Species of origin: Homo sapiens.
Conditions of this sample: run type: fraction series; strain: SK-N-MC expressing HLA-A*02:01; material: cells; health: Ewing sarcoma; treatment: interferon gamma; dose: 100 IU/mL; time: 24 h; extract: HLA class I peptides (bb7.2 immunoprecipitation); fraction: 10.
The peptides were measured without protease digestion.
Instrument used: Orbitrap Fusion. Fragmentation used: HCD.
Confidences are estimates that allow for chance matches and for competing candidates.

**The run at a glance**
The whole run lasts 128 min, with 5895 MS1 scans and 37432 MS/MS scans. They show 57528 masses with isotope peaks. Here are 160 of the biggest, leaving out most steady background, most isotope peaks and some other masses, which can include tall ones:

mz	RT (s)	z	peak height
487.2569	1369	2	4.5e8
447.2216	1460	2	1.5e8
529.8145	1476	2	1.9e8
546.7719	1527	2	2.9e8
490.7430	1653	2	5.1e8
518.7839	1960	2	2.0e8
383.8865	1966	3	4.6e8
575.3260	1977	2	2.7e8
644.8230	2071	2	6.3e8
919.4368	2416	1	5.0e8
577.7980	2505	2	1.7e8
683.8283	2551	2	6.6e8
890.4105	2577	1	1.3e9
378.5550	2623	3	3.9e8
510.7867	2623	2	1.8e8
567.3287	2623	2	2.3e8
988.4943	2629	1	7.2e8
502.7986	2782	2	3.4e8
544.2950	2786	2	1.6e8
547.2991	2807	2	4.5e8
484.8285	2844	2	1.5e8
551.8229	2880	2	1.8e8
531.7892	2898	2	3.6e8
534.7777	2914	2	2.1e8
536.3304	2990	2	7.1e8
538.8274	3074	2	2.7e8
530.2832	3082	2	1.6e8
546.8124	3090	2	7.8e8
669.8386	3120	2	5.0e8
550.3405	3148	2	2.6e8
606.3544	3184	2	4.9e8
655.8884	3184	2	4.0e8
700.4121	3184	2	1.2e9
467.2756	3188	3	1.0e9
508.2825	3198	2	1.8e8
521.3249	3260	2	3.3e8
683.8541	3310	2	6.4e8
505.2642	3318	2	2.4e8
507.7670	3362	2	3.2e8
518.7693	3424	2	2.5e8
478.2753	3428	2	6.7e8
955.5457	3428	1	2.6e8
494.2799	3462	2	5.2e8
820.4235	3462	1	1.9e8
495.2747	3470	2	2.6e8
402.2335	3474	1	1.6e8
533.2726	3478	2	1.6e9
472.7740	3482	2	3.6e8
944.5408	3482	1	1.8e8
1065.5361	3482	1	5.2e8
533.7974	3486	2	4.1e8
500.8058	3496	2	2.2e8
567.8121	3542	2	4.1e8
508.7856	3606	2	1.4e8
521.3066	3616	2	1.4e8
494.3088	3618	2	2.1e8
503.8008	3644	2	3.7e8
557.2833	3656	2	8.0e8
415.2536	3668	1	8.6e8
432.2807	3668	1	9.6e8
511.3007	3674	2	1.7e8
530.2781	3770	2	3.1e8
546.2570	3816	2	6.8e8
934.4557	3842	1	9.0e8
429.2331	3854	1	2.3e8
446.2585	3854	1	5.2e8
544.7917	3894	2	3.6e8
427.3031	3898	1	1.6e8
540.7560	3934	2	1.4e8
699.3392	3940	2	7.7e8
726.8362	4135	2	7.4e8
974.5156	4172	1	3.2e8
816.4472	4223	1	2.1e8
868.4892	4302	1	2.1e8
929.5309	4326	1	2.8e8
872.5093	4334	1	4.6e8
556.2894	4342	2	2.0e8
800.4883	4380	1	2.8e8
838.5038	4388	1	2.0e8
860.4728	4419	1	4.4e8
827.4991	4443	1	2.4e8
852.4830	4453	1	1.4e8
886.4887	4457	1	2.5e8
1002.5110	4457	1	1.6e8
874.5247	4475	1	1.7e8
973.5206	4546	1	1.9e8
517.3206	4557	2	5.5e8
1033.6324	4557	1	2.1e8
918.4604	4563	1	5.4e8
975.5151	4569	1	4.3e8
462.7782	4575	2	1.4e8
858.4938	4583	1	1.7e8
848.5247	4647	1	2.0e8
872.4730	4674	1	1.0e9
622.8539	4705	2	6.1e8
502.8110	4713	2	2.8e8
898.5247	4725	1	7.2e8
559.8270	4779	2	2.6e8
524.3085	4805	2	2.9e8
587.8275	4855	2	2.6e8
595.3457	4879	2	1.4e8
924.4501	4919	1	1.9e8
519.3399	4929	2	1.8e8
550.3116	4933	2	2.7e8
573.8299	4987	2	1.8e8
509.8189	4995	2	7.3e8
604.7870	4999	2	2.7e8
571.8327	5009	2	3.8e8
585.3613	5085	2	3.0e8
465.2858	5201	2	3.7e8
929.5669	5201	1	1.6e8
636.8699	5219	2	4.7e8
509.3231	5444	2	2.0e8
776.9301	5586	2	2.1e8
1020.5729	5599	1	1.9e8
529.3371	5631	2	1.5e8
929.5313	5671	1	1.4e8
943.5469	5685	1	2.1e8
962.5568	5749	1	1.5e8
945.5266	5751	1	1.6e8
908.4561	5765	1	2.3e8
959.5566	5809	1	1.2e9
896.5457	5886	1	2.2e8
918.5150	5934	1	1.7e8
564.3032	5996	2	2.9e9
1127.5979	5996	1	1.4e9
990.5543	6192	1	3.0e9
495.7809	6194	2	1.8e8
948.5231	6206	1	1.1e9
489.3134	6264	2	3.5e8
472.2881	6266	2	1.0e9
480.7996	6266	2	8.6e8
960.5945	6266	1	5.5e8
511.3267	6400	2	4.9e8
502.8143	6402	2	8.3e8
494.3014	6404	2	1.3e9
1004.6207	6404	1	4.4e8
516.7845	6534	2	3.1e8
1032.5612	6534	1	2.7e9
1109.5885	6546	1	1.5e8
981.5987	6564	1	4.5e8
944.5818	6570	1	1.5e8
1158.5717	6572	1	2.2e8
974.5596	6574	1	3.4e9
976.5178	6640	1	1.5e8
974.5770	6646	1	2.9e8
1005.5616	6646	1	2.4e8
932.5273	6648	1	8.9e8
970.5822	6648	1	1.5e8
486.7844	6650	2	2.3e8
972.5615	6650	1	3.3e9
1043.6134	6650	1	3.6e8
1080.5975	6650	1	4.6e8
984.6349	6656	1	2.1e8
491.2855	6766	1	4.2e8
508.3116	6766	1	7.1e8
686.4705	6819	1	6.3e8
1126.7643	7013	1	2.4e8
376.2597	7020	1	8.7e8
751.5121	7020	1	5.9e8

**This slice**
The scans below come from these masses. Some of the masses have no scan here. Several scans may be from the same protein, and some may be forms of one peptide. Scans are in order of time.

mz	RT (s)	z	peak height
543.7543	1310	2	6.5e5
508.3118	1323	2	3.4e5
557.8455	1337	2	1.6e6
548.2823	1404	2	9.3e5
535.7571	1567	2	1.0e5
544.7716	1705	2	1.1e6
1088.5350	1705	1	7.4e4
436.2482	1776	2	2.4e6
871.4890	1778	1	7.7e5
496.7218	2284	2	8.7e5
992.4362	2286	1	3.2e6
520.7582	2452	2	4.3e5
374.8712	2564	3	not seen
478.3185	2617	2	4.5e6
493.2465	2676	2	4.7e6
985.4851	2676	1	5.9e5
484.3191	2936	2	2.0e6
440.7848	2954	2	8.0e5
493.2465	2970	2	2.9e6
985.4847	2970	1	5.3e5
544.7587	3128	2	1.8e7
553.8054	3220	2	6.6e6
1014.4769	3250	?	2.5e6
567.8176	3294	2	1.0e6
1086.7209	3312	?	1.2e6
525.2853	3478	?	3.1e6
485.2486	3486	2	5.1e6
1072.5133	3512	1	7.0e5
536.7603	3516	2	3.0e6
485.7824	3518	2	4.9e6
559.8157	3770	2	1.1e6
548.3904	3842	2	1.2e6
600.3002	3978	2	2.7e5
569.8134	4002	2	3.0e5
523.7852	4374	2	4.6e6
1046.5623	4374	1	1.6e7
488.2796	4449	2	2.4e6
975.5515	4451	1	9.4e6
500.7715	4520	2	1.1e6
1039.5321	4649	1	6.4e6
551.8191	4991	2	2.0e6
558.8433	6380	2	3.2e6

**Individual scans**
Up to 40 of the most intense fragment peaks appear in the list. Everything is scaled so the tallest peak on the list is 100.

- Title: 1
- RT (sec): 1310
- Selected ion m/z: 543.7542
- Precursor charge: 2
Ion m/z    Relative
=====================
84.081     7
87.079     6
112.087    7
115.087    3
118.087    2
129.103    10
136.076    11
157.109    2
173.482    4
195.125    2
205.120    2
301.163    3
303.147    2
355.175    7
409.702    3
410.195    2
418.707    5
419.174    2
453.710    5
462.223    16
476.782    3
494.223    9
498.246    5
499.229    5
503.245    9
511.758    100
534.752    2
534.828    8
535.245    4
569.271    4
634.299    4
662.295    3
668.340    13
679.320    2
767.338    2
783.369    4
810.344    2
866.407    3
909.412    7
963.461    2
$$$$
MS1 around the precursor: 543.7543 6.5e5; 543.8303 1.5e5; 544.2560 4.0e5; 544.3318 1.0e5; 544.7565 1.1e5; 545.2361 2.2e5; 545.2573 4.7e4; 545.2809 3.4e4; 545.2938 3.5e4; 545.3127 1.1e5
Fragment assignments: y1 +V = 118.087; y2 +S = 205.120; y6 = 668.340; y7 +D = 783.369; b3 +RM[Oxidation]D = 419.174; y8-CH4SO = 866.407; b3-CH4SO = 355.175; b5-CH4SO = 499.229; b6-CH4SO = 662.295; prec-CH4SO²⁺ = 511.758; prec-H2O²⁺ = 534.752; prec-NH3²⁺ = 535.245; imm(R-NH3) = 112.087; imm(Y) = 136.076
Peptide candidates: {"RM[Oxidation]DGSYRSV": 0.90}
From: Krev interaction trapped protein 1 (KRIT1, O00522)

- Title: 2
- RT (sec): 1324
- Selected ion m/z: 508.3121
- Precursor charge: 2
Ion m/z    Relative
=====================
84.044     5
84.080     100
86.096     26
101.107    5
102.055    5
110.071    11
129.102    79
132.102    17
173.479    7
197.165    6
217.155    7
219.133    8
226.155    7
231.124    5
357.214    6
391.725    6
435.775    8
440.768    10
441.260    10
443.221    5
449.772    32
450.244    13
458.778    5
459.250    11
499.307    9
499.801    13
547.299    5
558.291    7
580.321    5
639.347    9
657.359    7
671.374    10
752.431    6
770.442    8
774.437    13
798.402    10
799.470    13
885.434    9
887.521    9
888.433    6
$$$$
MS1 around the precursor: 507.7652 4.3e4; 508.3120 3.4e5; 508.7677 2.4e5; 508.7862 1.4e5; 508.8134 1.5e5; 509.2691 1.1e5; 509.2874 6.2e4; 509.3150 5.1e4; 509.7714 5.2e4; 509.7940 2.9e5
Fragment assignments: y2 +VV = 217.155; y7 = 774.437; y8 +L = 887.521; b3 +KLD = 357.214; b6 +KEG = 671.374; b7 +K = 799.470; b8²⁺ +V = 449.772; b7-NH3²⁺ = 391.725; b8-H2O²⁺ = 440.768; b8-NH3²⁺ = 441.260; a1 = 101.107; prec-H2O²⁺ = 499.307; prec-NH3²⁺ = 499.801; imm(E-H2O) = 84.044; imm(K-NH3) = 84.080; imm(L/I) = 86.096; imm(E) = 102.055
Peptide candidates: {"KLDKEGKVV": 0.65, "KIDVTNKVV": 0.35}
Different peptides fit this precursor.
From: Ankyrin repeat domain-containing protein 11 (ANKRD11, Q6UB99), if the peptide is right

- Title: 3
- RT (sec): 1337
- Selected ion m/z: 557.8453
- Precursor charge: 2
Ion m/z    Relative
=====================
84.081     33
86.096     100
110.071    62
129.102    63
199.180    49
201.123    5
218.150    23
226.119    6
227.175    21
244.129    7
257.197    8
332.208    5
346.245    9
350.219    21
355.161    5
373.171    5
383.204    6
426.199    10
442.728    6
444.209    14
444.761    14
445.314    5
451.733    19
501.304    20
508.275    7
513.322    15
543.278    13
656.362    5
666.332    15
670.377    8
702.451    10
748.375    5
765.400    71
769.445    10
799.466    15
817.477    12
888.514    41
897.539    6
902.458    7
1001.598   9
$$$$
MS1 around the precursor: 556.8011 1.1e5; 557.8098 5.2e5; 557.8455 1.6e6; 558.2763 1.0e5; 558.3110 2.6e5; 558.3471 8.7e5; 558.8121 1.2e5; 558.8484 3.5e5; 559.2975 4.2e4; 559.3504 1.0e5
Fragment assignments: y2 +KA = 218.150; y3 +K = 346.245; y4 +V = 445.314; y6 +KE = 702.451; y7 +D = 817.477; y8 +A = 888.514; y8²⁺ = 444.761; y9 +L = 1001.598; y9²⁺ = 501.304; b2 +IL = 227.175; b6 = 670.377; b7 +V = 769.445; b8 +K = 897.539; b9²⁺ +K = 513.322; y2-NH3 = 201.123; y7-H2O = 799.466; a2 = 199.180; DK internal = 244.129; KK internal = 257.197; DKE-H2O internal = 355.161; DKE internal = 373.171; ADKE internal = 444.209; imm(K-NH3) = 84.081; imm(L/I) = 86.096
Peptide candidates: {"ILADKEVKKA": 0.99}
From: Brefeldin A-inhibited guanine nucleotide-exchange protein 1 (ARFGEF1, Q9Y6D6)

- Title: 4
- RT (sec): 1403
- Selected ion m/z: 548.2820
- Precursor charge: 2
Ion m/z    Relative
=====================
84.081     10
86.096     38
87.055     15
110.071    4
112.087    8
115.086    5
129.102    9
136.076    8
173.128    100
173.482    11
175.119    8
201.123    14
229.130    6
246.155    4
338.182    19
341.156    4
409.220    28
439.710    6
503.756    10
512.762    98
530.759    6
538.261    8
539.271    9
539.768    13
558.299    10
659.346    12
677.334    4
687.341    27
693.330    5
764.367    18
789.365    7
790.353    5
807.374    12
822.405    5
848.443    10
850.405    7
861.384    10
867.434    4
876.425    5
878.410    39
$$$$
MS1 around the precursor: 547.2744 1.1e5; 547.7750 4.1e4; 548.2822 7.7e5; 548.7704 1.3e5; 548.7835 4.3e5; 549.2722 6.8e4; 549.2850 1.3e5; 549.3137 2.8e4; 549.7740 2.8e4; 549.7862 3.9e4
Fragment assignments: y2 +RA = 246.155; y3 +Y = 409.220; y4 +E = 538.261; b2 +SL = 201.123; b5 +NSR = 558.299; b6 +E = 687.341; b7 +Y = 850.405; b8²⁺ +R = 503.756; y2-NH3 = 229.130; y5-NH3 = 677.334; y6-NH3 = 764.367; y7-NH3 = 878.410; y7-NH3²⁺ = 439.710; a2 = 173.128; a6 = 659.346; a7 = 822.405; prec-H2O²⁺ = 539.271; prec-NH3²⁺ = 539.768; imm(L/I) = 86.096; imm(N) = 87.055; imm(R-NH3) = 112.087; imm(Y) = 136.076
Peptide candidates: {"SLNSREYRA": 0.99}
From: Krev interaction trapped protein 1 (KRIT1, O00522)

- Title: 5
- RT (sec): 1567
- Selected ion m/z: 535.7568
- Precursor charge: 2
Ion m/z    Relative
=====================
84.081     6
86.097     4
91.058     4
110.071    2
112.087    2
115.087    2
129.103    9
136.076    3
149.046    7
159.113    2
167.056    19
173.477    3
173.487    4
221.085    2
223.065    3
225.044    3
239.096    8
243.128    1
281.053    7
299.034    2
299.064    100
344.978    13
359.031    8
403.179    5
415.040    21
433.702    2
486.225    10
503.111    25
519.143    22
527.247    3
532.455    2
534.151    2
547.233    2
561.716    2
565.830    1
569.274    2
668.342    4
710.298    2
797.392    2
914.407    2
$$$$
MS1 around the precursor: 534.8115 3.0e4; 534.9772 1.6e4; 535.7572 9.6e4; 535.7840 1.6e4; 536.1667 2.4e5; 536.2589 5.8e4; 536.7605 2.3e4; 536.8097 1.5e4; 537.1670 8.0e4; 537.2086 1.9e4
Fragment assignments: y6 = 668.342; y8 +MD = 914.407; b3 +RMD = 403.179; b5 +GS = 547.233; b6 +Y = 710.298; b7²⁺ +R = 433.702; prec-NH3²⁺ = 527.247; imm(R-NH3) = 112.087; imm(Y) = 136.076
Peptide candidates: {"RMDGSYRSV": 0.90}
From: Krev interaction trapped protein 1 (KRIT1, O00522)

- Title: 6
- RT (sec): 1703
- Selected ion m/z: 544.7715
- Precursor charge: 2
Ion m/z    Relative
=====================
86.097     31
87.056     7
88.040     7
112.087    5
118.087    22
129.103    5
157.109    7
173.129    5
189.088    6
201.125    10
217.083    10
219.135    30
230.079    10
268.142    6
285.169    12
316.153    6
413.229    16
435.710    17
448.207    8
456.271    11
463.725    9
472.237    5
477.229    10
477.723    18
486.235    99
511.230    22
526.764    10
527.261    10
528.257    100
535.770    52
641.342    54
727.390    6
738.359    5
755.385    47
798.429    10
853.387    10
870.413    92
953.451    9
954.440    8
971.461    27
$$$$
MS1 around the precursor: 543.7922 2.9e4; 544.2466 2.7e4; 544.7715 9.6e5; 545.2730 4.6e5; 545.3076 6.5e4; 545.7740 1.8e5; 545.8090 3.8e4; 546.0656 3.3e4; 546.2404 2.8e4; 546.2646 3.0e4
Fragment assignments: y1 +V = 118.087; y2 +T = 219.135; y4 +ND = 448.207; b2 +RQ = 285.169; b3 +Q = 413.229; b4 +D = 528.257; b5 +I = 641.342; b6 +N = 755.385; b7 +D = 870.413; b7²⁺ = 435.710; b8 +T = 971.461; b8²⁺ = 486.235; y2-H2O = 201.125; y3-H2O = 316.153; b2-NH3 = 268.142; b4-NH3 = 511.230; b6-NH3 = 738.359; b7-NH3 = 853.387; b8-H2O = 953.451; b8-NH3 = 954.440; b8-H2O²⁺ = 477.229; b8-NH3²⁺ = 477.723; a6 = 727.390; prec-H2O²⁺ = 535.770; DT-CO internal = 189.088; DT internal = 217.083; ND internal = 230.079; imm(L/I) = 86.097; imm(N) = 87.056; imm(D) = 88.040; imm(R-NH3) = 112.087
Peptide candidates: {"RQQDINDTV": 0.99}
From: Transcription termination factor 4, mitochondrial (MTERF4, Q7Z6M4)

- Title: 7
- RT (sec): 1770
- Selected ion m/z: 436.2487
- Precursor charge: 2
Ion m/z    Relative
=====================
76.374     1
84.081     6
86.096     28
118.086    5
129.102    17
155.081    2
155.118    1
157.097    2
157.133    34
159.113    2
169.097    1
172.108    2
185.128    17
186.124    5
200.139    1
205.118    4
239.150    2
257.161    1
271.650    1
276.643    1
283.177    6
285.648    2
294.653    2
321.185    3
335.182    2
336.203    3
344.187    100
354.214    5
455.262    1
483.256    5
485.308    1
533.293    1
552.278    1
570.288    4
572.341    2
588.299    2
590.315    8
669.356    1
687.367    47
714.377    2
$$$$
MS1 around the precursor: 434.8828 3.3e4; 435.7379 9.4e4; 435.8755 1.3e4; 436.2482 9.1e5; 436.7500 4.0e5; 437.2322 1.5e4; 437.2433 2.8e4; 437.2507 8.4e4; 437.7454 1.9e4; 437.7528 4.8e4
Fragment assignments: y1 +V = 118.086; y2 +S = 205.118; y5 +KAE = 533.293; y6 +G = 590.315; y7 +P = 687.367; y7²⁺ = 344.187; b2 +AL = 185.128; y7-H2O = 669.356; y7-H2O²⁺ = 335.182; a2 = 157.133; PG internal = 155.081; GK internal = 186.124; KA internal = 200.139; GKA internal = 257.161; PGK internal = 283.177; PGKA internal = 354.214; PGKAE internal = 483.256; PGKAES internal = 570.288; imm(K-NH3) = 84.081; imm(L/I) = 86.096
Peptide candidates: {"ALPGKAESV": 0.95}
From: Period circadian protein homolog 2 (PER2, O15055)

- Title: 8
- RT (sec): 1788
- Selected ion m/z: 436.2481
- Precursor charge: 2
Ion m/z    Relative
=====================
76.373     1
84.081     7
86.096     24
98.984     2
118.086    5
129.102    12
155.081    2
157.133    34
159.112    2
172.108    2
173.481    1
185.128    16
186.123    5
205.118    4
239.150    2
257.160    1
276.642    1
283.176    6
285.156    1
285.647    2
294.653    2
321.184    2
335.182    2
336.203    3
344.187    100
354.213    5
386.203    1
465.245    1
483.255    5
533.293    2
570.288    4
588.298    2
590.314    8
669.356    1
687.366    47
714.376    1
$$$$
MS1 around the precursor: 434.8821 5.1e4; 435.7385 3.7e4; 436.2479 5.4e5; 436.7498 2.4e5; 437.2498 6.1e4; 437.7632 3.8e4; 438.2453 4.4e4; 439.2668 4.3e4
Same precursor as scan 7 and at about the same time. The peaks in common include that scan's b2, y1, y2, y5, y6, y7 and y7²⁺.
Fragment assignments: y1 +V = 118.086; y2 +S = 205.118; y5 +KAE = 533.293; y6 +G = 590.314; y7 +P = 687.366; y7²⁺ = 344.187; b2 +AL = 185.128; y7-H2O = 669.356; y7-H2O²⁺ = 335.182; a2 = 157.133; PG internal = 155.081; GK internal = 186.123; GKA internal = 257.160; PGK internal = 283.176; PGKA internal = 354.213; GKAE internal = 386.203; PGKAE internal = 483.255; PGKAES internal = 570.288; imm(K-NH3) = 84.081; imm(L/I) = 86.096
Peptide candidates: {"ALPGKAESV": 0.95}
From: Period circadian protein homolog 2 (PER2, O15055)

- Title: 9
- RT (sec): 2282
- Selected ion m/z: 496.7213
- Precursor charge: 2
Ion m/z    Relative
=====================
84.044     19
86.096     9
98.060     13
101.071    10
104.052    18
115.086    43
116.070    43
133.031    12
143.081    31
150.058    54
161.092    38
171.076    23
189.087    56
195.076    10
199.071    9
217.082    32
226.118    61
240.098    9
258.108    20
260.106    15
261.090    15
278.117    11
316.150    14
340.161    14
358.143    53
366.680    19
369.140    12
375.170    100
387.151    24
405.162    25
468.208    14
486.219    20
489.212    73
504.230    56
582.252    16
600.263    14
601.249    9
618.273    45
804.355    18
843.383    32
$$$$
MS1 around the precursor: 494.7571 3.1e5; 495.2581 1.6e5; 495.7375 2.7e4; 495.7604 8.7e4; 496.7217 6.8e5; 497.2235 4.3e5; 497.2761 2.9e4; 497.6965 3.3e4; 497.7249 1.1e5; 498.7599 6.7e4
Fragment assignments: y1 +M = 150.058; y2 +Q = 278.117; y3 +P = 375.170; y4 +N = 489.212; y7 +SEV = 804.355; b2 +ST = 189.087; b4 +SE = 405.162; b5 +V = 504.230; b6 +N = 618.273; b8 +PQ = 843.383; y2-H2O = 260.106; y2-NH3 = 261.090; y3-NH3 = 358.143; b2-H2O = 171.076; b3-H2O = 258.108; b4-H2O = 387.151; b5-H2O = 486.219; b6-H2O = 600.263; b6-NH3 = 601.249; a2 = 161.092; SE-H2O internal = 199.071; SE internal = 217.082; PQ internal = 226.118; SEV internal = 316.150; NPQ internal = 340.161; imm(E-H2O) = 84.044; imm(Q) = 101.071; imm(M) = 104.052
Peptide candidates: {"STSEVNPQM": 0.99}
From: Serine/threonine-protein kinase LATS1 (LATS1, O95835)

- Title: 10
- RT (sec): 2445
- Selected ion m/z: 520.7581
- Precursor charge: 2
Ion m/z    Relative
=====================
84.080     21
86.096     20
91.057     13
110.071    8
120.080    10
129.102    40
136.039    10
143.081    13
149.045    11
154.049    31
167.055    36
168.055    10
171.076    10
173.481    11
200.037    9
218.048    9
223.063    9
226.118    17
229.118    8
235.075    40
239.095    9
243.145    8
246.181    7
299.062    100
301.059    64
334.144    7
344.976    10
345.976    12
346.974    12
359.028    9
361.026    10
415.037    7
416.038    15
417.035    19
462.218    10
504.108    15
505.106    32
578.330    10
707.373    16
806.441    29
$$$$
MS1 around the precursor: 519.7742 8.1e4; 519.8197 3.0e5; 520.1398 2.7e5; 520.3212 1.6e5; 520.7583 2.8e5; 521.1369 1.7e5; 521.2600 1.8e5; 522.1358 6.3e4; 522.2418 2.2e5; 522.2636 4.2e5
Fragment assignments: y5 = 578.330; y6 +E = 707.373; y7 +V = 806.441; b2 +SM[Oxidation] = 235.075; b3 +V = 334.144; b2-CH4SO = 171.076; imm(K-NH3) = 84.080; imm(L/I) = 86.096; imm(F) = 120.080
Peptide candidates: {"SM[Oxidation]VEFNGKL": 0.90}
From: DNA damage-binding protein 1 (DDB1, Q16531)

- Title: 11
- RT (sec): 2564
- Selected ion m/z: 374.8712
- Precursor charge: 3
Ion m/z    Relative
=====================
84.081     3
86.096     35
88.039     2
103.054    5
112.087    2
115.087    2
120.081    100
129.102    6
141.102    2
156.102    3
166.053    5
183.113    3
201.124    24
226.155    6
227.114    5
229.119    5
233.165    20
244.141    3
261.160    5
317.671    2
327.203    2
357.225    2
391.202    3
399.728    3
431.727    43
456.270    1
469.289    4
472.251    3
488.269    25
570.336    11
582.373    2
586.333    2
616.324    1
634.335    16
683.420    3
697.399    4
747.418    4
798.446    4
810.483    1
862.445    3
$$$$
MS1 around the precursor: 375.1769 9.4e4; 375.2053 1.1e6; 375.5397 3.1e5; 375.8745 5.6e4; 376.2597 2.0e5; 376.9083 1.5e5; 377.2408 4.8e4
Fragment assignments: y1 +M[Oxidation] = 166.053; y3 +PK = 391.202; y5 +SR = 634.335; y5²⁺ = 317.671; y6 +I = 747.418; y7 +D = 862.445; y7²⁺ = 431.727; y8²⁺ +L = 488.269; b2 +FL = 261.160; y3-CH4SO = 327.203; y5-CH4SO = 570.336; y5-H2O = 616.324; y6-CH4SO = 683.420; y7-CH4SO = 798.446; y7-CH4SO²⁺ = 399.728; y8-CH4SO²⁺ = 456.270; a2 = 233.165; IS-H2O internal = 183.113; IS internal = 201.124; PK internal = 226.155; LD internal = 229.119; SR internal = 244.141; ISR internal = 357.225; SRPK internal = 469.289; DISR internal = 472.251; imm(K-NH3) = 84.081; imm(L/I) = 86.096; imm(D) = 88.039; imm(R-NH3) = 112.087; imm(F) = 120.081
Peptide candidates: {"FLDISRPKM[Oxidation]": 0.99}
From: DNA damage-binding protein 1 (DDB1, Q16531)

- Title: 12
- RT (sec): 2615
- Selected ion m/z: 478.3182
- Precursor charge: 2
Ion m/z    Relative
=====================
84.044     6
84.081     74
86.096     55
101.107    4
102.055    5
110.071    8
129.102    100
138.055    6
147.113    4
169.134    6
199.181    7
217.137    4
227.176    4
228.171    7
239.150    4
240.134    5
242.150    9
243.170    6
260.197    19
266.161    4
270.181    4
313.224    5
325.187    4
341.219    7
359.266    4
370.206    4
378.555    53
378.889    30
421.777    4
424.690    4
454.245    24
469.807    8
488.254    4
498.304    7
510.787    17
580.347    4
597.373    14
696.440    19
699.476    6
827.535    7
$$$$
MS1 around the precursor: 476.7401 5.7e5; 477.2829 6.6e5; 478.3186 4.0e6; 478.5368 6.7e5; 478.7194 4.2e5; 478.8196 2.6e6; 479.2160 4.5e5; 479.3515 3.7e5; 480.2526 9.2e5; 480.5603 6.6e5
Fragment assignments: y2 +KL = 260.197; y3 +V = 359.266; y7 = 699.476; y8 +Q = 827.535; b5 = 498.304; b6 +V = 597.373; b7 +V = 696.440; y2-NH3 = 243.170; b2-H2O = 239.150; b2-NH3 = 240.134; b6-NH3 = 580.347; a1 = 101.107; prec-NH3²⁺ = 469.807; AGL internal = 242.150; GLV internal = 270.181; AGLV internal = 341.219; QAGL internal = 370.206; imm(Q-NH3) = 84.044; imm(K-NH3) = 84.081; imm(L/I) = 86.096
Peptide candidates: {"KQAGLVVKL": 0.99}
From: Krev interaction trapped protein 1 (KRIT1, O00522)

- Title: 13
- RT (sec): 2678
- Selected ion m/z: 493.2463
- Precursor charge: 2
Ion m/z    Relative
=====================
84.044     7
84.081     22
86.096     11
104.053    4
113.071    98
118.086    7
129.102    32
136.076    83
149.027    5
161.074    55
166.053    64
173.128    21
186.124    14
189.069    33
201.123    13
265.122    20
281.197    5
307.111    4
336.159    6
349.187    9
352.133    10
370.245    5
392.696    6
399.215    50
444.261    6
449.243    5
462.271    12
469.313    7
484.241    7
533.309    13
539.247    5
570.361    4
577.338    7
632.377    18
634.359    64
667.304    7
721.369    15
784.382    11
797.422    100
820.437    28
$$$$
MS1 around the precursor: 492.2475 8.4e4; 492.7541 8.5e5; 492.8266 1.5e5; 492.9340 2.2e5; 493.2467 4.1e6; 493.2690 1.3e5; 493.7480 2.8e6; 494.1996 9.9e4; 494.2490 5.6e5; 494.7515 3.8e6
Fragment assignments: y1 +M[Oxidation] = 166.053; y2 +V = 265.122; y3 +A = 336.159; y4 +I = 449.243; y5 +K = 577.338; y6 +G = 634.359; y7 +Y = 797.422; y7²⁺ = 399.215; b2 +GM = 189.069; b3 +Y = 352.133; b7 = 721.369; b8 +V = 820.437; y2-CH4SO = 201.123; y6-CH4SO = 570.361; a2 = 161.074; prec-H2O²⁺ = 484.241; GK internal = 186.124; YGK internal = 349.187; GKIA internal = 370.245; YGKI internal = 462.271; imm(K-NH3) = 84.081; imm(L/I) = 86.096; imm(M) = 104.053; imm(Y) = 136.076
Peptide candidates: {"GMYGKIAVM[Oxidation]": 0.99}
From: DNA damage-binding protein 1 (DDB1, Q16531)

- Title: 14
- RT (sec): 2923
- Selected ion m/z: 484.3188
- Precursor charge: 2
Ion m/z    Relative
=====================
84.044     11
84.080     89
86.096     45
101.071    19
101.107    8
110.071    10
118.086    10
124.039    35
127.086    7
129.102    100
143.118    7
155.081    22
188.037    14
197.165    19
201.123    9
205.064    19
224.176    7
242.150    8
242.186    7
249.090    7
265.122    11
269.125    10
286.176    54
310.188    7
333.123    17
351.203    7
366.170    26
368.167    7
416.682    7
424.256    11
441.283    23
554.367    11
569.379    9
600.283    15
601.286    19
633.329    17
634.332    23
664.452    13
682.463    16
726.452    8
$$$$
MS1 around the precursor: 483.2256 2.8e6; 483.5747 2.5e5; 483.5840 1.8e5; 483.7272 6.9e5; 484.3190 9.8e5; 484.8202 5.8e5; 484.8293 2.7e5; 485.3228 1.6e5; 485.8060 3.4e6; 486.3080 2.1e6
Fragment assignments: y3 +PGI = 286.176; y7 = 726.452; b2 +KI = 242.186; b4 +QA = 441.283; b5 +K = 569.379; b6 +L = 682.463; b2-H2O = 224.176; b4-NH3 = 424.256; b6-H2O = 664.452; a1 = 101.107; imm(Q-NH3) = 84.044; imm(K-NH3) = 84.080; imm(L/I) = 86.096; imm(Q) = 101.071
Peptide candidates: {"KIQAKLPGI": 0.80, "KIQAKIPGL": 0.15}
Mass alone cannot separate the I and L versions.
From: Reticulon-3 (RTN3, O95197) (or a close relative)

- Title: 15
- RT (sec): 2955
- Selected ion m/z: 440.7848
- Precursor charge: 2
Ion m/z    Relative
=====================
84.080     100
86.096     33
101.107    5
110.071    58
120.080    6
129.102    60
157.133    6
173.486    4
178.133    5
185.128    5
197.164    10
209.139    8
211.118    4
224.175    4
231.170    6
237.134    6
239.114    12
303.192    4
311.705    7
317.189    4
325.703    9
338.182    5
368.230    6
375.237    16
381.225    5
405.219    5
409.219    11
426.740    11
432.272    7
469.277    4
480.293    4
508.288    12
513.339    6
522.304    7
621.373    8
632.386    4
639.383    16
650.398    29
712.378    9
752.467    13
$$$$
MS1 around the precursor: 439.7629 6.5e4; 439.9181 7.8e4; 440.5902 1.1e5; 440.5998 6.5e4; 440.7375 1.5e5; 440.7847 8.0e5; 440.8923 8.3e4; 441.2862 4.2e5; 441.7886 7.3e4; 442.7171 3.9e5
Fragment assignments: y2 +VL = 231.170; y3 +H = 368.230; y4 +T = 469.277; y6 +GI = 639.383; y7 +L = 752.467; b5 = 513.339; b6 +H = 650.398; b6²⁺ = 325.703; b7²⁺ +V = 375.237; y6-H2O = 621.373; b2-H2O = 224.175; b6-H2O = 632.386; b6-NH3²⁺ = 317.189; a1 = 101.107; prec-NH3²⁺ = 432.272; HV-CO internal = 209.139; TH-CO internal = 211.118; HV internal = 237.134; TH internal = 239.114; THV internal = 338.182; GITH internal = 409.219; imm(K-NH3) = 84.080; imm(L/I) = 86.096; imm(H) = 110.071
Peptide candidates: {"KLGITHVL": 0.99}
From: Dual specificity protein phosphatase 3 (DUSP3, P51452) (or a close relative)

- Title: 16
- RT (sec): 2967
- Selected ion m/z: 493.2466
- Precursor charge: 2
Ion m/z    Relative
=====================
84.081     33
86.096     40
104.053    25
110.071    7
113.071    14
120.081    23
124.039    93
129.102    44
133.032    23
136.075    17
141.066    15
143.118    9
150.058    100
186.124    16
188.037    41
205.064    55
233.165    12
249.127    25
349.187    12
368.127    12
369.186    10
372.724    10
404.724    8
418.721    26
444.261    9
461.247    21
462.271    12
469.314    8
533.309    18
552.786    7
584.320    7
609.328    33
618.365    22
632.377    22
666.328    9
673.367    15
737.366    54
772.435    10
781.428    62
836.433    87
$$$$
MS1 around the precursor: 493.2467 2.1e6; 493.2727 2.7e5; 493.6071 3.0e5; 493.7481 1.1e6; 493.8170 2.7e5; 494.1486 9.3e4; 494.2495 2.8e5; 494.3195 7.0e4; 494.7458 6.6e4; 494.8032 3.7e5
Fragment assignments: y1 +M = 150.058; y2 +V = 249.127; y6 = 618.365; y7 +Y = 781.428; b2 +GM[Oxidation] = 205.064; b3 +Y = 368.127; b6 +GKI = 666.328; b7 +A = 737.366; b7²⁺ = 369.186; b8 +V = 836.433; b8²⁺ = 418.721; b2-CH4SO = 141.066; b7-CH4SO = 673.367; b8-CH4SO = 772.435; prec-CH4SO²⁺ = 461.247; GK internal = 186.124; YGK internal = 349.187; YGKI internal = 462.271; imm(K-NH3) = 84.081; imm(L/I) = 86.096; imm(M) = 104.053; imm(Y) = 136.075
Peptide candidates: {"GM[Oxidation]YGKIAVM": 0.99}
From: DNA damage-binding protein 1 (DDB1, Q16531)

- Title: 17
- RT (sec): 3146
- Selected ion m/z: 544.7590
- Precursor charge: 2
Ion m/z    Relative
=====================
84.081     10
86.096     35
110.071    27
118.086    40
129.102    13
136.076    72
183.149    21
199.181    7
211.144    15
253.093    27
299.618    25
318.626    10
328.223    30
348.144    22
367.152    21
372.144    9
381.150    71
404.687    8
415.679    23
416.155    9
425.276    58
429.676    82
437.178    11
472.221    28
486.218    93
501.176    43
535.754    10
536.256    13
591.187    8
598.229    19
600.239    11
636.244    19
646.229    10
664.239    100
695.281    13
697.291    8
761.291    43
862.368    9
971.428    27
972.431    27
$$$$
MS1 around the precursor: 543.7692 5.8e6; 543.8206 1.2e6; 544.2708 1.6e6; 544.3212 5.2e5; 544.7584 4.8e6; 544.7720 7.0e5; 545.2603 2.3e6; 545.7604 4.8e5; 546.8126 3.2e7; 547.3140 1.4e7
Fragment assignments: y1 +V = 118.086; y3 +PL = 328.223; y4 +P = 425.276; b4 = 501.176; b5 +Y = 664.239; b6 +P = 761.291; b6²⁺ = 381.150; b7²⁺ +P = 429.676; b8 +L = 971.428; b8²⁺ = 486.218; b4-CH4SO = 437.178; b5-CH4SO = 600.239; b5-H2O = 646.229; b6-CH4SO = 697.291; b6-H2O²⁺ = 372.144; a5 = 636.244; prec-H2O²⁺ = 535.754; PL-CO internal = 183.149; PL internal = 211.144; HD internal = 253.093; HDY internal = 416.155; imm(L/I) = 86.096; imm(H) = 110.071; imm(Y) = 136.076; prec-H2O²⁺ 13C = 536.256; b8 13C = 972.431
Peptide candidates: {"TM[Oxidation]HDYPPLV": 0.99}
From: Inositol 1,4,5-trisphosphate-gated calcium channel ITPR1 (ITPR1, Q14643)

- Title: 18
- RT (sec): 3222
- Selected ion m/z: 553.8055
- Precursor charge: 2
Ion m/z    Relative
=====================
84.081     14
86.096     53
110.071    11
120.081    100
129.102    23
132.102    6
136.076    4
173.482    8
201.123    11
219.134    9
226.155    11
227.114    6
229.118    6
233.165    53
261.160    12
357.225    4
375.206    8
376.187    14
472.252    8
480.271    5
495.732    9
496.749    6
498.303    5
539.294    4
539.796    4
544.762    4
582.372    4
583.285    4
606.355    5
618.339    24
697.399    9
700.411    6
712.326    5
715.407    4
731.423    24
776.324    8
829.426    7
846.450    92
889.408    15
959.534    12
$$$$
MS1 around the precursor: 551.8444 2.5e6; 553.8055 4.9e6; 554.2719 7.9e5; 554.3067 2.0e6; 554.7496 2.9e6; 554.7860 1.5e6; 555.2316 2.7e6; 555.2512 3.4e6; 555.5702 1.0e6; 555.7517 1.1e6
Compared with scan 11, this peptide measures about 16.00 Da lighter. The peaks in common include that scan's b2. Shifted by that mass, divided by the ion's charge: scan 11's y3 to 375.206, y5 to 618.339, y6 to 731.423, y7 to 846.450, y8²⁺ to 480.271.
Fragment assignments: y3 +PKM = 375.206; y5 +SR = 618.339; y6 +I = 731.423; y7 +D = 846.450; y8 +L = 959.534; y8²⁺ = 480.271; b2 +FL = 261.160; b3 +D = 376.187; y7-NH3 = 829.426; a2 = 233.165; IS internal = 201.123; PK internal = 226.155; LD internal = 229.118; ISR internal = 357.225; DISR internal = 472.252; imm(K-NH3) = 84.081; imm(L/I) = 86.096; imm(F) = 120.081
Peptide candidates: {"FLDISRPKM": 0.99}
From: DNA damage-binding protein 1 (DDB1, Q16531)

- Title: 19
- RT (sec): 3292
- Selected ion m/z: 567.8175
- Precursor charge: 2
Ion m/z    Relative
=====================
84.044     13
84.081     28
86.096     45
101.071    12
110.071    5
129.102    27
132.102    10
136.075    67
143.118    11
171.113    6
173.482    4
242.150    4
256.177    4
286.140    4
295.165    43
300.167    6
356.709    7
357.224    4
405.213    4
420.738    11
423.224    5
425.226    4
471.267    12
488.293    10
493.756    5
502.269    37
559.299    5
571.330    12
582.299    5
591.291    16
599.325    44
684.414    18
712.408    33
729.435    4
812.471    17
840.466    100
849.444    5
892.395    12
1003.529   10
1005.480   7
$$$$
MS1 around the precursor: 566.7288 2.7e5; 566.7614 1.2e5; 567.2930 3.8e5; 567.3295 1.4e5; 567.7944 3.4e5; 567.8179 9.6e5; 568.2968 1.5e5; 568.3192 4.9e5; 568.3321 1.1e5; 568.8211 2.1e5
Fragment assignments: y1 +L = 132.102; y2 +Y = 295.165; y3 +Q = 423.224; b2 +RV = 256.177; b3 +T = 357.224; b4 +N = 471.267; b5 +Q = 599.325; b5²⁺ = 300.167; b6 +L = 712.408; b6²⁺ = 356.709; b7 +Q = 840.466; b7²⁺ = 420.738; b8 +Y = 1003.529; b8²⁺ = 502.269; y3-H2O = 405.213; b5-NH3 = 582.299; b8-NH3²⁺ = 493.756; a5 = 571.330; a6 = 684.414; a7 = 812.471; prec-NH3²⁺ = 559.299; QL internal = 242.150; imm(Q-NH3) = 84.044; imm(L/I) = 86.096; imm(Q) = 101.071; imm(Y) = 136.075
Peptide candidates: {"RVTNQLQYL": 0.99}
From: Bromodomain-containing protein 2 (BRD2, P25440)

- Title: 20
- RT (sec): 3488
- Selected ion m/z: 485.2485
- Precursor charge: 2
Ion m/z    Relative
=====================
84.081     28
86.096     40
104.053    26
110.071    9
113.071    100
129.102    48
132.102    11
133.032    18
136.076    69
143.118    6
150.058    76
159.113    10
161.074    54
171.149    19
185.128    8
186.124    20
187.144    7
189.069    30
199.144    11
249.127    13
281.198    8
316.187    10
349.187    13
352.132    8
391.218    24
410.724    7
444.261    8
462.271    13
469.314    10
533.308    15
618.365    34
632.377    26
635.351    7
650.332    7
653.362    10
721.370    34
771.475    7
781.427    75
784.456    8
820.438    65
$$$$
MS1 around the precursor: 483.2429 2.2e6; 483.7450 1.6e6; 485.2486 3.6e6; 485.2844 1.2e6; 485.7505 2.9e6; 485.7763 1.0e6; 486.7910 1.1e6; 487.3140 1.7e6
Relative to scan 13, the neutral mass is about 16.00 Da lighter. Shared peaks include that scan's b2, b3, b7 and b8. Moved by the same mass, divided by the ion's charge: scan 13's y1 to 150.058, y2 to 249.127, y6 to 618.365, y7 to 781.427, y7²⁺ to 391.218.
Fragment assignments: y1 +M = 150.058; y2 +V = 249.127; y6 = 618.365; y7 +Y = 781.427; y7²⁺ = 391.218; b2 +GM = 189.069; b3 +Y = 352.132; b6 +GKI = 650.332; b7 +A = 721.370; b8 +V = 820.438; b8²⁺ = 410.724; a2 = 161.074; IA internal = 185.128; GK internal = 186.124; YGK internal = 349.187; YGKI internal = 462.271; imm(K-NH3) = 84.081; imm(L/I) = 86.096; imm(M) = 104.053; imm(Y) = 136.076
Peptide candidates: {"GMYGKIAVM": 0.99}
From: DNA damage-binding protein 1 (DDB1, Q16531)

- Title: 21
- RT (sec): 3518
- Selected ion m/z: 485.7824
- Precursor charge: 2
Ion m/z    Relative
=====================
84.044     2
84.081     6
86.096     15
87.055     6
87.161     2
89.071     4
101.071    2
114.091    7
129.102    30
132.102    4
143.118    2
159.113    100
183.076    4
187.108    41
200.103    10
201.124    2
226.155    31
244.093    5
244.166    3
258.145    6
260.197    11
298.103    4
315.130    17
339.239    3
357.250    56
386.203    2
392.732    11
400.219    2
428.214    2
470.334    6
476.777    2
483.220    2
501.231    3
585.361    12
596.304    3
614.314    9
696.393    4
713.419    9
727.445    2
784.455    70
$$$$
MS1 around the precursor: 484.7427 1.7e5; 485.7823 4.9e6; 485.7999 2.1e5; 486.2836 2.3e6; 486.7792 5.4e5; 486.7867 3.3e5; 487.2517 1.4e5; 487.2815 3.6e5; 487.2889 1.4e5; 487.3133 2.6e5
Fragment assignments: y1 +L = 132.102; y2 +K = 260.197; y3 +P = 357.250; y4 +I = 470.334; y5 +D = 585.361; y6 +Q = 713.419; y7 +A = 784.455; y7²⁺ = 392.732; b2 +SV = 187.108; b3 +A = 258.145; b4 +Q = 386.203; b5 +D = 501.231; b6 +I = 614.314; y1-H2O = 114.091; y3-H2O = 339.239; y6-NH3 = 696.393; b5-H2O = 483.220; b6-H2O = 596.304; a2 = 159.113; prec-H2O²⁺ = 476.777; AQ internal = 200.103; PK internal = 226.155; QD internal = 244.093; AQD internal = 315.130; AQDI internal = 428.214; imm(Q-NH3) = 84.044; imm(K-NH3) = 84.081; imm(L/I) = 86.096; imm(Q) = 101.071
Peptide candidates: {"SVAQDIPKL": 0.99}
From: Dual specificity protein phosphatase 3 (DUSP3, P51452)

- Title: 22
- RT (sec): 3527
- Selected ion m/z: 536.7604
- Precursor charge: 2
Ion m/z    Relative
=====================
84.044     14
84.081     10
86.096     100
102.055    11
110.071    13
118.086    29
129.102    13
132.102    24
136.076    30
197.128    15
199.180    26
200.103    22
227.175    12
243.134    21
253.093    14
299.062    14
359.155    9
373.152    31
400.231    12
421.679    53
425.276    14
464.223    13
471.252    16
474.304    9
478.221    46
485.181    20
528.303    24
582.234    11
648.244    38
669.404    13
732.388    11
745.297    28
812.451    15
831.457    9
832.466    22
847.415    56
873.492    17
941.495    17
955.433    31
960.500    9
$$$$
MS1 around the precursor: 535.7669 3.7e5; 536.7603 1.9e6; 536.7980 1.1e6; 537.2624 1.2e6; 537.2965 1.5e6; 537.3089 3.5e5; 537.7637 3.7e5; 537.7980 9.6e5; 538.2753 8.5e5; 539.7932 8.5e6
Against scan 17, this peptide measures about 16.00 Da lighter. Recurring here: that scan's y1 and y4. Moved by the same mass, divided by the ion's charge: that scan's b4 to 485.181, b5 to 648.244, b6 to 745.297, b6²⁺ to 373.152, b7²⁺ to 421.679.
Fragment assignments: y1 +V = 118.086; y4 +PPL = 425.276; b4 = 485.181; b5 +Y = 648.244; b6 +P = 745.297; b6²⁺ = 373.152; b7²⁺ +P = 421.679; b8 +L = 955.433; b8²⁺ = 478.221; HD internal = 253.093; imm(L/I) = 86.096; imm(H) = 110.071; imm(Y) = 136.076
Peptide candidates: {"TMHDYPPLV": 0.99}
From: Inositol 1,4,5-trisphosphate-gated calcium channel ITPR1 (ITPR1, Q14643)

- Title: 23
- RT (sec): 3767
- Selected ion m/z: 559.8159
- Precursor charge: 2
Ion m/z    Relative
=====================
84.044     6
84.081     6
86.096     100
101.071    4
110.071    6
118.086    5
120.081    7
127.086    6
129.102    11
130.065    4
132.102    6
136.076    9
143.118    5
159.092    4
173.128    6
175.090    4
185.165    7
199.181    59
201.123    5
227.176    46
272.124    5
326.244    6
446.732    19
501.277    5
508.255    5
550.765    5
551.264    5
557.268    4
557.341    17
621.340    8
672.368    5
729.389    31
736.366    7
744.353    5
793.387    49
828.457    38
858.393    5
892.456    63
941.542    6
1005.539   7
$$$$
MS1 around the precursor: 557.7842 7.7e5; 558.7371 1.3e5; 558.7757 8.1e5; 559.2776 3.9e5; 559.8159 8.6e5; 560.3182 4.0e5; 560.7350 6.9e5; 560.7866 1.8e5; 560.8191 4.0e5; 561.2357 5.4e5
Fragment assignments: y1 +V = 118.086; y4 +M[Oxidation]RS = 508.255; y5 +L = 621.340; y6 +D = 736.366; y7 +G = 793.387; y8 +V = 892.456; y8²⁺ = 446.732; y9 +L = 1005.539; b2 +IL = 227.176; b3 +V = 326.244; b9²⁺ = 501.277; y5-CH4SO = 557.341; y6-CH4SO = 672.368; y7-CH4SO = 729.389; y8-CH4SO = 828.457; y9-CH4SO = 941.542; a2 = 199.181; VGD internal = 272.124; imm(L/I) = 86.096
Peptide candidates: {"ILVGDLM[Oxidation]RSV": 0.99}
From: DNA damage-binding protein 1 (DDB1, Q16531)

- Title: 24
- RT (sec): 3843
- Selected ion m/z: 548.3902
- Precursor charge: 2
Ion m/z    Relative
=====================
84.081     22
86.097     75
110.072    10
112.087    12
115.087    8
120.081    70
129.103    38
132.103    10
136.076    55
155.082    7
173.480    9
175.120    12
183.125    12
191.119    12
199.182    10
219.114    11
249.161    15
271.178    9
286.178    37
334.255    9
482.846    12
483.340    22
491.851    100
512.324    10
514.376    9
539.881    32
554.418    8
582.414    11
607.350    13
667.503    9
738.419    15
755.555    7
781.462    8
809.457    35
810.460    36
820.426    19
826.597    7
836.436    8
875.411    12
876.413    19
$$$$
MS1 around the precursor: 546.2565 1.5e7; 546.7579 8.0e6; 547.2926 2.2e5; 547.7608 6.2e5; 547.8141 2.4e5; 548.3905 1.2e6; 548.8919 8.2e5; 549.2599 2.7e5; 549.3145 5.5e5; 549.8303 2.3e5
Fragment assignments: y1 +L = 132.103; y4 +IIR = 514.376; y6 +KL = 755.555; b5 = 582.414; b8²⁺ +IIR = 482.846; y2-NH3 = 271.178; a5 = 554.418; prec-NH3²⁺ = 539.881; imm(K-NH3) = 84.081; imm(L/I) = 86.097; imm(R-NH3) = 112.087
Peptide candidates: {"RALKLIIRL": 0.90}
From: Reticulon-3 (RTN3, O95197)

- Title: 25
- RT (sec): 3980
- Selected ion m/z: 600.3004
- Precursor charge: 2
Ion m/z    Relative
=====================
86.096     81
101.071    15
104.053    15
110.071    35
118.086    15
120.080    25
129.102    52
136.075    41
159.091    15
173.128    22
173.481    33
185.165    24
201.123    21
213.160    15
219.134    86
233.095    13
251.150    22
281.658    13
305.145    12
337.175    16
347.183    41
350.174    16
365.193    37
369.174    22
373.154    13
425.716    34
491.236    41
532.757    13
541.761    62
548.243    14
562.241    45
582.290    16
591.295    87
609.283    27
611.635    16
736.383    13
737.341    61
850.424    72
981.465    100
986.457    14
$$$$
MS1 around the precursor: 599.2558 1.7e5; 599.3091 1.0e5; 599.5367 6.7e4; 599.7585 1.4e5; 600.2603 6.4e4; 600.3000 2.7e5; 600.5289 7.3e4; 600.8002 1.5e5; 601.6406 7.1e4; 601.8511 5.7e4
Fragment assignments: y1 +V = 118.086; y2 +T = 219.134; y3 +M = 350.174; b2 +HL = 251.150; b3 +N = 365.193; b5 +PM[Oxidation] = 609.283; b5²⁺ = 305.145; b6 +Q = 737.341; b6²⁺ = 369.174; b7 +L = 850.424; b7²⁺ = 425.716; b8 +M = 981.465; b8²⁺ = 491.236; b9²⁺ +T = 541.761; y2-H2O = 201.123; b3-H2O = 347.183; b9-H2O²⁺ = 532.757; prec-H2O²⁺ = 591.295; MT internal = 233.095; PM[Oxidation]Q internal = 373.154; imm(L/I) = 86.096; imm(Q) = 101.071; imm(M) = 104.053; imm(H) = 110.071
Peptide candidates: {"HLNPM[Oxidation]QLMTV": 0.99}
From: Histone deacetylase complex subunit SAP130 (SAP130, Q9H0E3)

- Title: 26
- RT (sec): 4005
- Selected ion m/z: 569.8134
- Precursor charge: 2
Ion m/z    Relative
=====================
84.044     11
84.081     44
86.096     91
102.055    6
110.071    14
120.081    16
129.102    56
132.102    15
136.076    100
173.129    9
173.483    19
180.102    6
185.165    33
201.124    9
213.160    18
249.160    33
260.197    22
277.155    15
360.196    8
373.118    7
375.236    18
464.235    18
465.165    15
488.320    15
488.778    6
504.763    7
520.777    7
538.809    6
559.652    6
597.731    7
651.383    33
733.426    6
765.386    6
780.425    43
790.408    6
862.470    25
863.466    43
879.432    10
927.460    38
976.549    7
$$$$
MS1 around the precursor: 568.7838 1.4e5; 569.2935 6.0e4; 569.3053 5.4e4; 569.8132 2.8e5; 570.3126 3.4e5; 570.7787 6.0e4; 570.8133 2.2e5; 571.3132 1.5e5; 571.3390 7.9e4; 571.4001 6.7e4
Fragment assignments: y1 +L = 132.102; y2 +K = 260.197; y6 = 733.426; y7 +E = 862.470; b2 +YL = 277.155; b7 = 879.432; a2 = 249.160; imm(E-H2O) = 84.044; imm(K-NH3) = 84.081; imm(L/I) = 86.096; imm(E) = 102.055; imm(Y) = 136.076
Peptide candidates: {"YLENM[Oxidation]VIKL": 0.75, "another sequence or form": 0.25}
From: THO complex subunit 1 (THOC1, Q96FV9), if the peptide is right
Probable second peptide in the scan: VLM[Oxidation]EYIRSL, 2+, precursor 570.31. Ions: b2 = 213.160; b3 = 360.196; y3 = 375.236; y4 = 488.320; y5 = 651.383; b6 = 765.386; y6 = 780.425; y7 = 927.460

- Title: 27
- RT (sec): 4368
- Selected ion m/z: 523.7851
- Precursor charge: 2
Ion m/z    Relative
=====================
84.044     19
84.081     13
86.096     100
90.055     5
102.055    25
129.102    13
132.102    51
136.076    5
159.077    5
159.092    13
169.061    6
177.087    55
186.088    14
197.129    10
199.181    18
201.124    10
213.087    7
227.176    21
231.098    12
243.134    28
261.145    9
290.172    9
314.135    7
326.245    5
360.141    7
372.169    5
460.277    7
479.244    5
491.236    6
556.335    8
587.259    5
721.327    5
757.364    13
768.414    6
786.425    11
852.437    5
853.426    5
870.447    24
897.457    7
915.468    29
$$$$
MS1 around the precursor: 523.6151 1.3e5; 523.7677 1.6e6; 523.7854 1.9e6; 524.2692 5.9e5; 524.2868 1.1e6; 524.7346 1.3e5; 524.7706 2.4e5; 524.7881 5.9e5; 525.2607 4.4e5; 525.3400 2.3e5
Fragment assignments: y1 +L = 132.102; y2 +E = 261.145; y4 +TE = 491.236; y6 +TE = 721.327; b2 +IL = 227.176; b3 +V = 326.245; b5 +TE = 556.335; b7 +TE = 786.425; b8 +E = 915.468; y2-H2O = 243.134; b7-H2O = 768.414; b8-H2O = 897.457; a2 = 199.181; VT internal = 201.124; TE-H2O internal = 213.087; TE internal = 231.098; ETE internal = 360.141; imm(E-H2O) = 84.044; imm(L/I) = 86.096; imm(E) = 102.055
Peptide candidates: {"ILVTETEEL": 0.99}
From: HAUS augmin-like complex subunit 2 (HAUS2, Q9NVX0)

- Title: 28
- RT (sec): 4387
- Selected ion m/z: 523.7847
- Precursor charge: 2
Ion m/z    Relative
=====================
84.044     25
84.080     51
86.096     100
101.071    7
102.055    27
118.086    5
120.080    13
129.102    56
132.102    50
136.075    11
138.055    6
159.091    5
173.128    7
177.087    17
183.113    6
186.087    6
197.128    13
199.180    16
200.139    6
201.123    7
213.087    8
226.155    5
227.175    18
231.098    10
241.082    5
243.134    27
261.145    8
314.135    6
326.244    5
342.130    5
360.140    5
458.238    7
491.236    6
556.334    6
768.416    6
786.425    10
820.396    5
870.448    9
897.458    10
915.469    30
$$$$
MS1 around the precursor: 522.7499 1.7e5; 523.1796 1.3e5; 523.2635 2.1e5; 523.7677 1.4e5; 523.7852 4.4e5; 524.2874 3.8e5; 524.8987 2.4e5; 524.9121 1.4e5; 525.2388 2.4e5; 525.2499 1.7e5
The same precursor as scan 27 and at about the same time. Recurring here: that scan's b2, b3, b5, b7, b8, y1, y2 and y4.
Fragment assignments: y1 +L = 132.102; y2 +E = 261.145; y4 +TE = 491.236; y7 +VTE = 820.396; b2 +IL = 227.175; b3 +V = 326.244; b5 +TE = 556.334; b7 +TE = 786.425; b8 +E = 915.469; y2-H2O = 243.134; b7-H2O = 768.416; b8-H2O = 897.458; a2 = 199.180; VT-CO internal = 173.128; VT-H2O internal = 183.113; VT internal = 201.123; TE-H2O internal = 213.087; TE internal = 231.098; ETE-H2O internal = 342.130; ETE internal = 360.140; imm(E-H2O) = 84.044; imm(L/I) = 86.096; imm(E) = 102.055
Peptide candidates: {"ILVTETEEL": 0.99}
From: HAUS augmin-like complex subunit 2 (HAUS2, Q9NVX0)

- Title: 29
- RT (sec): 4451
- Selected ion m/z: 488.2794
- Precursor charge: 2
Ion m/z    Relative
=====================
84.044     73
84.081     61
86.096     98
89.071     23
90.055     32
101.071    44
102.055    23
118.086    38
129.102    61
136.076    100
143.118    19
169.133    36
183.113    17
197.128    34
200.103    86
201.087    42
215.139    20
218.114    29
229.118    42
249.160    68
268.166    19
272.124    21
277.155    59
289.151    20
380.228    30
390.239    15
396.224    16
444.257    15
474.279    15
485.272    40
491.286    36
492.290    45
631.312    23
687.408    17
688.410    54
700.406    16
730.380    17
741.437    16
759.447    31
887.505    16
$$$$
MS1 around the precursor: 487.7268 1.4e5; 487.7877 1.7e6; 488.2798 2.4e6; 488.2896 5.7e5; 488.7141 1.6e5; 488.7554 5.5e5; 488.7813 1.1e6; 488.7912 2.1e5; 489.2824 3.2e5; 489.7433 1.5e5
Fragment assignments: y1 +A = 90.055; y2 +Q = 218.114; y3 +A = 289.151; y5 +PV = 485.272; b2 +YL = 277.155; b3 +L = 390.239; b4 +T = 491.286; b6 +PV = 687.408; y2-H2O = 200.103; y2-NH3 = 201.087; y3-NH3 = 272.124; a2 = 249.160; PVA internal = 268.166; PVAQ internal = 396.224; imm(Q-NH3) = 84.044; imm(L/I) = 86.096; imm(Q) = 101.071; imm(Y) = 136.076
Peptide candidates: {"YLLTPVAQA": 0.99}
From: AP-5 complex subunit beta-1 (AP5B1, Q2VPB7)

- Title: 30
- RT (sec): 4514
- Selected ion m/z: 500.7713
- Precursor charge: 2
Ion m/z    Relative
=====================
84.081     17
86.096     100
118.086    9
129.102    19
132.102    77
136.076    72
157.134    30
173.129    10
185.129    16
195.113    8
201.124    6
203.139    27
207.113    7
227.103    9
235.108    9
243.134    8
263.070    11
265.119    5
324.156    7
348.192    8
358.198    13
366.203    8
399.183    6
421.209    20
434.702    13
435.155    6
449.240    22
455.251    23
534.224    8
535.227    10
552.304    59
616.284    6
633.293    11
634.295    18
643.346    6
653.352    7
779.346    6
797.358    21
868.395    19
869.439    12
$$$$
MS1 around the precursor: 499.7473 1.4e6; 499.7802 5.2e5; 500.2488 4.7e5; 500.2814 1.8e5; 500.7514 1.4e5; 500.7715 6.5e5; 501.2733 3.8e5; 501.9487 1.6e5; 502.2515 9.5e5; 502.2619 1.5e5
Fragment assignments: y1 +I = 132.102; y3 +PE = 358.198; y4 +P = 455.251; y5 +P = 552.304; y6 +T = 653.352; b2 +AL = 185.129; b3 +Y = 348.192; b4 +T = 449.240; b6 +PP = 643.346; b8 +PE = 869.439; y2-H2O = 243.134; a2 = 157.134; PP internal = 195.113; PE internal = 227.103; YT internal = 265.119; PPE internal = 324.156; PPPE internal = 421.209; imm(L/I) = 86.096; imm(Y) = 136.076
Peptide candidates: {"ALYTPPPEI": 0.99}
From: Bromodomain-containing protein 2 (BRD2, P25440)
Probable second peptide in the scan: TAM[Oxidation]DVVYAL, 2+, precursor 499.75. Ions: y2 = 203.139; y3 = 366.203; b4 = 435.155; b5 = 534.224; b6 = 633.293

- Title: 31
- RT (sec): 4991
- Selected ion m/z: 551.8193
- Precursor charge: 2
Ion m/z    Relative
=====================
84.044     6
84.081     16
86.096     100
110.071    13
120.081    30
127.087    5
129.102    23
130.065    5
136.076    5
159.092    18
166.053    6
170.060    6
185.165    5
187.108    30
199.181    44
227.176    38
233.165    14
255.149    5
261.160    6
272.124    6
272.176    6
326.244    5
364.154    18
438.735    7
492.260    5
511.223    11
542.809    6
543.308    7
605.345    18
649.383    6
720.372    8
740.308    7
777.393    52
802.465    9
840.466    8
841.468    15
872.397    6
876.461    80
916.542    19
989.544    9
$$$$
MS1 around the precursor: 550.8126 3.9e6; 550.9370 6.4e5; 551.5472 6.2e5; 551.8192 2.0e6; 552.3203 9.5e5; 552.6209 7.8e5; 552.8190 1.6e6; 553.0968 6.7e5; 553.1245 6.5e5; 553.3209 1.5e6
Against scan 23, the neutral mass is about 15.99 Da lighter. Recurring here: that scan's b2 and b3. Shifted by that mass: that scan's y4 to 492.260, y5 to 605.345, y6 to 720.372, y7 to 777.393, y8 to 876.461.
Fragment assignments: y4 = 492.260; y5 +L = 605.345; y6 +D = 720.372; y7 +G = 777.393; y8 +V = 876.461; y8²⁺ = 438.735; y9 +L = 989.544; b2 +IL = 227.176; b3 +V = 326.244; y2-H2O = 187.108; a2 = 199.181; prec-H2O²⁺ = 542.809; prec-NH3²⁺ = 543.308; VGD internal = 272.124; imm(L/I) = 86.096
Peptide candidates: {"ILVGDLMRSV": 0.99}
From: DNA damage-binding protein 1 (DDB1, Q16531)

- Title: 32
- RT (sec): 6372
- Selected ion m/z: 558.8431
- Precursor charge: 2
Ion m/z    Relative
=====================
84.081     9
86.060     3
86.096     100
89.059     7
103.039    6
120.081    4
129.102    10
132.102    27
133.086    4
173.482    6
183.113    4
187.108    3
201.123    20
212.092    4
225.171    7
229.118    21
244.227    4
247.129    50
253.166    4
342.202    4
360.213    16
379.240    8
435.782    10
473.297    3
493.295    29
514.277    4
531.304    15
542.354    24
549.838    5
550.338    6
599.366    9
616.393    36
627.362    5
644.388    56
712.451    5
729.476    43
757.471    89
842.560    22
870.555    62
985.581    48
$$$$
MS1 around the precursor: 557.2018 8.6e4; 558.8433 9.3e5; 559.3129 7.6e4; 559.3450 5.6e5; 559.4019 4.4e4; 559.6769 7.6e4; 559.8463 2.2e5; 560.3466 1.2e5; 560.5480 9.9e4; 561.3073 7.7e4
Fragment assignments: y1 +I = 132.102; y2 +D = 247.129; y3 +L = 360.213; y4 +I = 473.297; b5 = 531.304; b6 +L = 644.388; b7 +I = 757.471; b7²⁺ = 379.240; b8 +L = 870.555; b8²⁺ = 435.782; b9 +D = 985.581; b9²⁺ = 493.295; y2-H2O = 229.118; y3-H2O = 342.202; b2-NH3 = 253.166; b5-NH3 = 514.277; b6-NH3 = 627.362; a6 = 616.393; a7 = 729.476; a8 = 842.560; prec-H2O²⁺ = 549.838; imm(L/I) = 86.096; imm(F) = 120.081; prec-H2O²⁺ 13C = 550.338
Peptide candidates: {"RIFGGLILDI": 0.50, "RLFGGLILDI": 0.50}
Mass alone cannot separate the I and L versions.
From: Sodium-driven chloride bicarbonate exchanger (SLC4A10, Q6U841) (or a close relative)

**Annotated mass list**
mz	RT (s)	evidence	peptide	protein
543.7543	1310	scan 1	RM[Oxidation]DGSYRSV	KRIT1
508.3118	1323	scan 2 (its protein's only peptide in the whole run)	KLDKEGKVV (uncertain)	ANKRD11, if the peptide is right (rests on one peptide)
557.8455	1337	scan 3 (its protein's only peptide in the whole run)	ILADKEVKKA	ARFGEF1 (rests on one peptide)
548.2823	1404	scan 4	SLNSREYRA	KRIT1
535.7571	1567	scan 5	RMDGSYRSV	KRIT1
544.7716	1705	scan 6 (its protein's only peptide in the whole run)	RQQDINDTV	MTERF4 (rests on one peptide)
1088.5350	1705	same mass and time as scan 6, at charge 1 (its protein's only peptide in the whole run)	RQQDINDTV	MTERF4 (rests on one peptide)
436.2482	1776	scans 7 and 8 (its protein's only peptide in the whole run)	ALPGKAESV	PER2 (rests on one peptide)
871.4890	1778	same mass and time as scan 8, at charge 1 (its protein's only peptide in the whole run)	ALPGKAESV	PER2 (rests on one peptide)
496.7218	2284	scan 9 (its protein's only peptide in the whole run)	STSEVNPQM	LATS1 (rests on one peptide)
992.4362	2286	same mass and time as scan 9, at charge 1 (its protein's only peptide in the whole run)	STSEVNPQM	LATS1 (rests on one peptide)
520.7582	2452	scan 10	SM[Oxidation]VEFNGKL	DDB1
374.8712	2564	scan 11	FLDISRPKM[Oxidation]	DDB1
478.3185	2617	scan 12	KQAGLVVKL	KRIT1
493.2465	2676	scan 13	GMYGKIAVM[Oxidation]	DDB1
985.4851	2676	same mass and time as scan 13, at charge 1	GMYGKIAVM[Oxidation]	DDB1
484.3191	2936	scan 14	KIQAKLPGI (I or L uncertain)	RTN3 (or a close relative)
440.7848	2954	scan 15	KLGITHVL	DUSP3 (or a close relative)
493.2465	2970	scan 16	GM[Oxidation]YGKIAVM	DDB1
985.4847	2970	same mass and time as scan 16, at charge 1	GM[Oxidation]YGKIAVM	DDB1
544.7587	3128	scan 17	TM[Oxidation]HDYPPLV	ITPR1
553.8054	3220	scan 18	FLDISRPKM	DDB1
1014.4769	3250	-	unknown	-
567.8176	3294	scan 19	RVTNQLQYL	BRD2
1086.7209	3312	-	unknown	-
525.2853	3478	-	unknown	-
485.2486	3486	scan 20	GMYGKIAVM	DDB1
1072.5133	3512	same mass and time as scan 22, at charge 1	TMHDYPPLV	ITPR1
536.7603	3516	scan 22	TMHDYPPLV	ITPR1
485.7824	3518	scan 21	SVAQDIPKL	DUSP3
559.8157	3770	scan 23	ILVGDLM[Oxidation]RSV	DDB1
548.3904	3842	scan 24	RALKLIIRL	RTN3
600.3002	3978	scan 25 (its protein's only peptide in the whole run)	HLNPM[Oxidation]QLMTV	SAP130 (rests on one peptide)
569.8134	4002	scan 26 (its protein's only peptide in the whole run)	YLENM[Oxidation]VIKL (uncertain)	THOC1, if the peptide is right (rests on one peptide)
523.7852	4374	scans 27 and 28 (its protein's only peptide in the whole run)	ILVTETEEL	HAUS2 (rests on one peptide)
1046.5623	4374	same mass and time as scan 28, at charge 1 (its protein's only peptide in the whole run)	ILVTETEEL	HAUS2 (rests on one peptide)
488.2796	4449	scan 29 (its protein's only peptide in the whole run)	YLLTPVAQA	AP5B1 (rests on one peptide)
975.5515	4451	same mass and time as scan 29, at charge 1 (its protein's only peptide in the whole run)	YLLTPVAQA	AP5B1 (rests on one peptide)
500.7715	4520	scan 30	ALYTPPPEI	BRD2
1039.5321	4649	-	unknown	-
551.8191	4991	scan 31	ILVGDLMRSV	DDB1
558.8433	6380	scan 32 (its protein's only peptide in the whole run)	RIFGGLILDI (I or L uncertain)	SLC4A10 (or a close relative) (rests on one peptide)

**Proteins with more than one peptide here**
- Scans 1, 4, 5 and 12: 3 peptides of Krev interaction trapped protein 1 (KRIT1, O00522). These scans cover residues 22-30, 426-434 and 713-721 of its 736 residues.
- Scans 10, 11, 13, 16, 18, 20, 23 and 31: 4 peptides of DNA damage-binding protein 1 (DDB1, Q16531). These scans cover residues 56-64, 872-880, 921-930 and 1097-1105 of its 1140 residues.
- Scans 14 and 24: 2 peptides of Reticulon-3 (RTN3, O95197). These scans cover residues 940-948 and 1018-1026 of its 1032 residues. 1 of the peptides could also come from a close relative.
- Scans 15 and 21: 2 peptides of Dual specificity protein phosphatase 3 (DUSP3, P51452). These scans cover residues 43-51 and 53-60 of its 185 residues. 1 of the peptides could also come from a close relative.
- Scans 19 and 30: 2 peptides of Bromodomain-containing protein 2 (BRD2, P25440). These scans cover residues 74-82 and 225-233 of its 801 residues.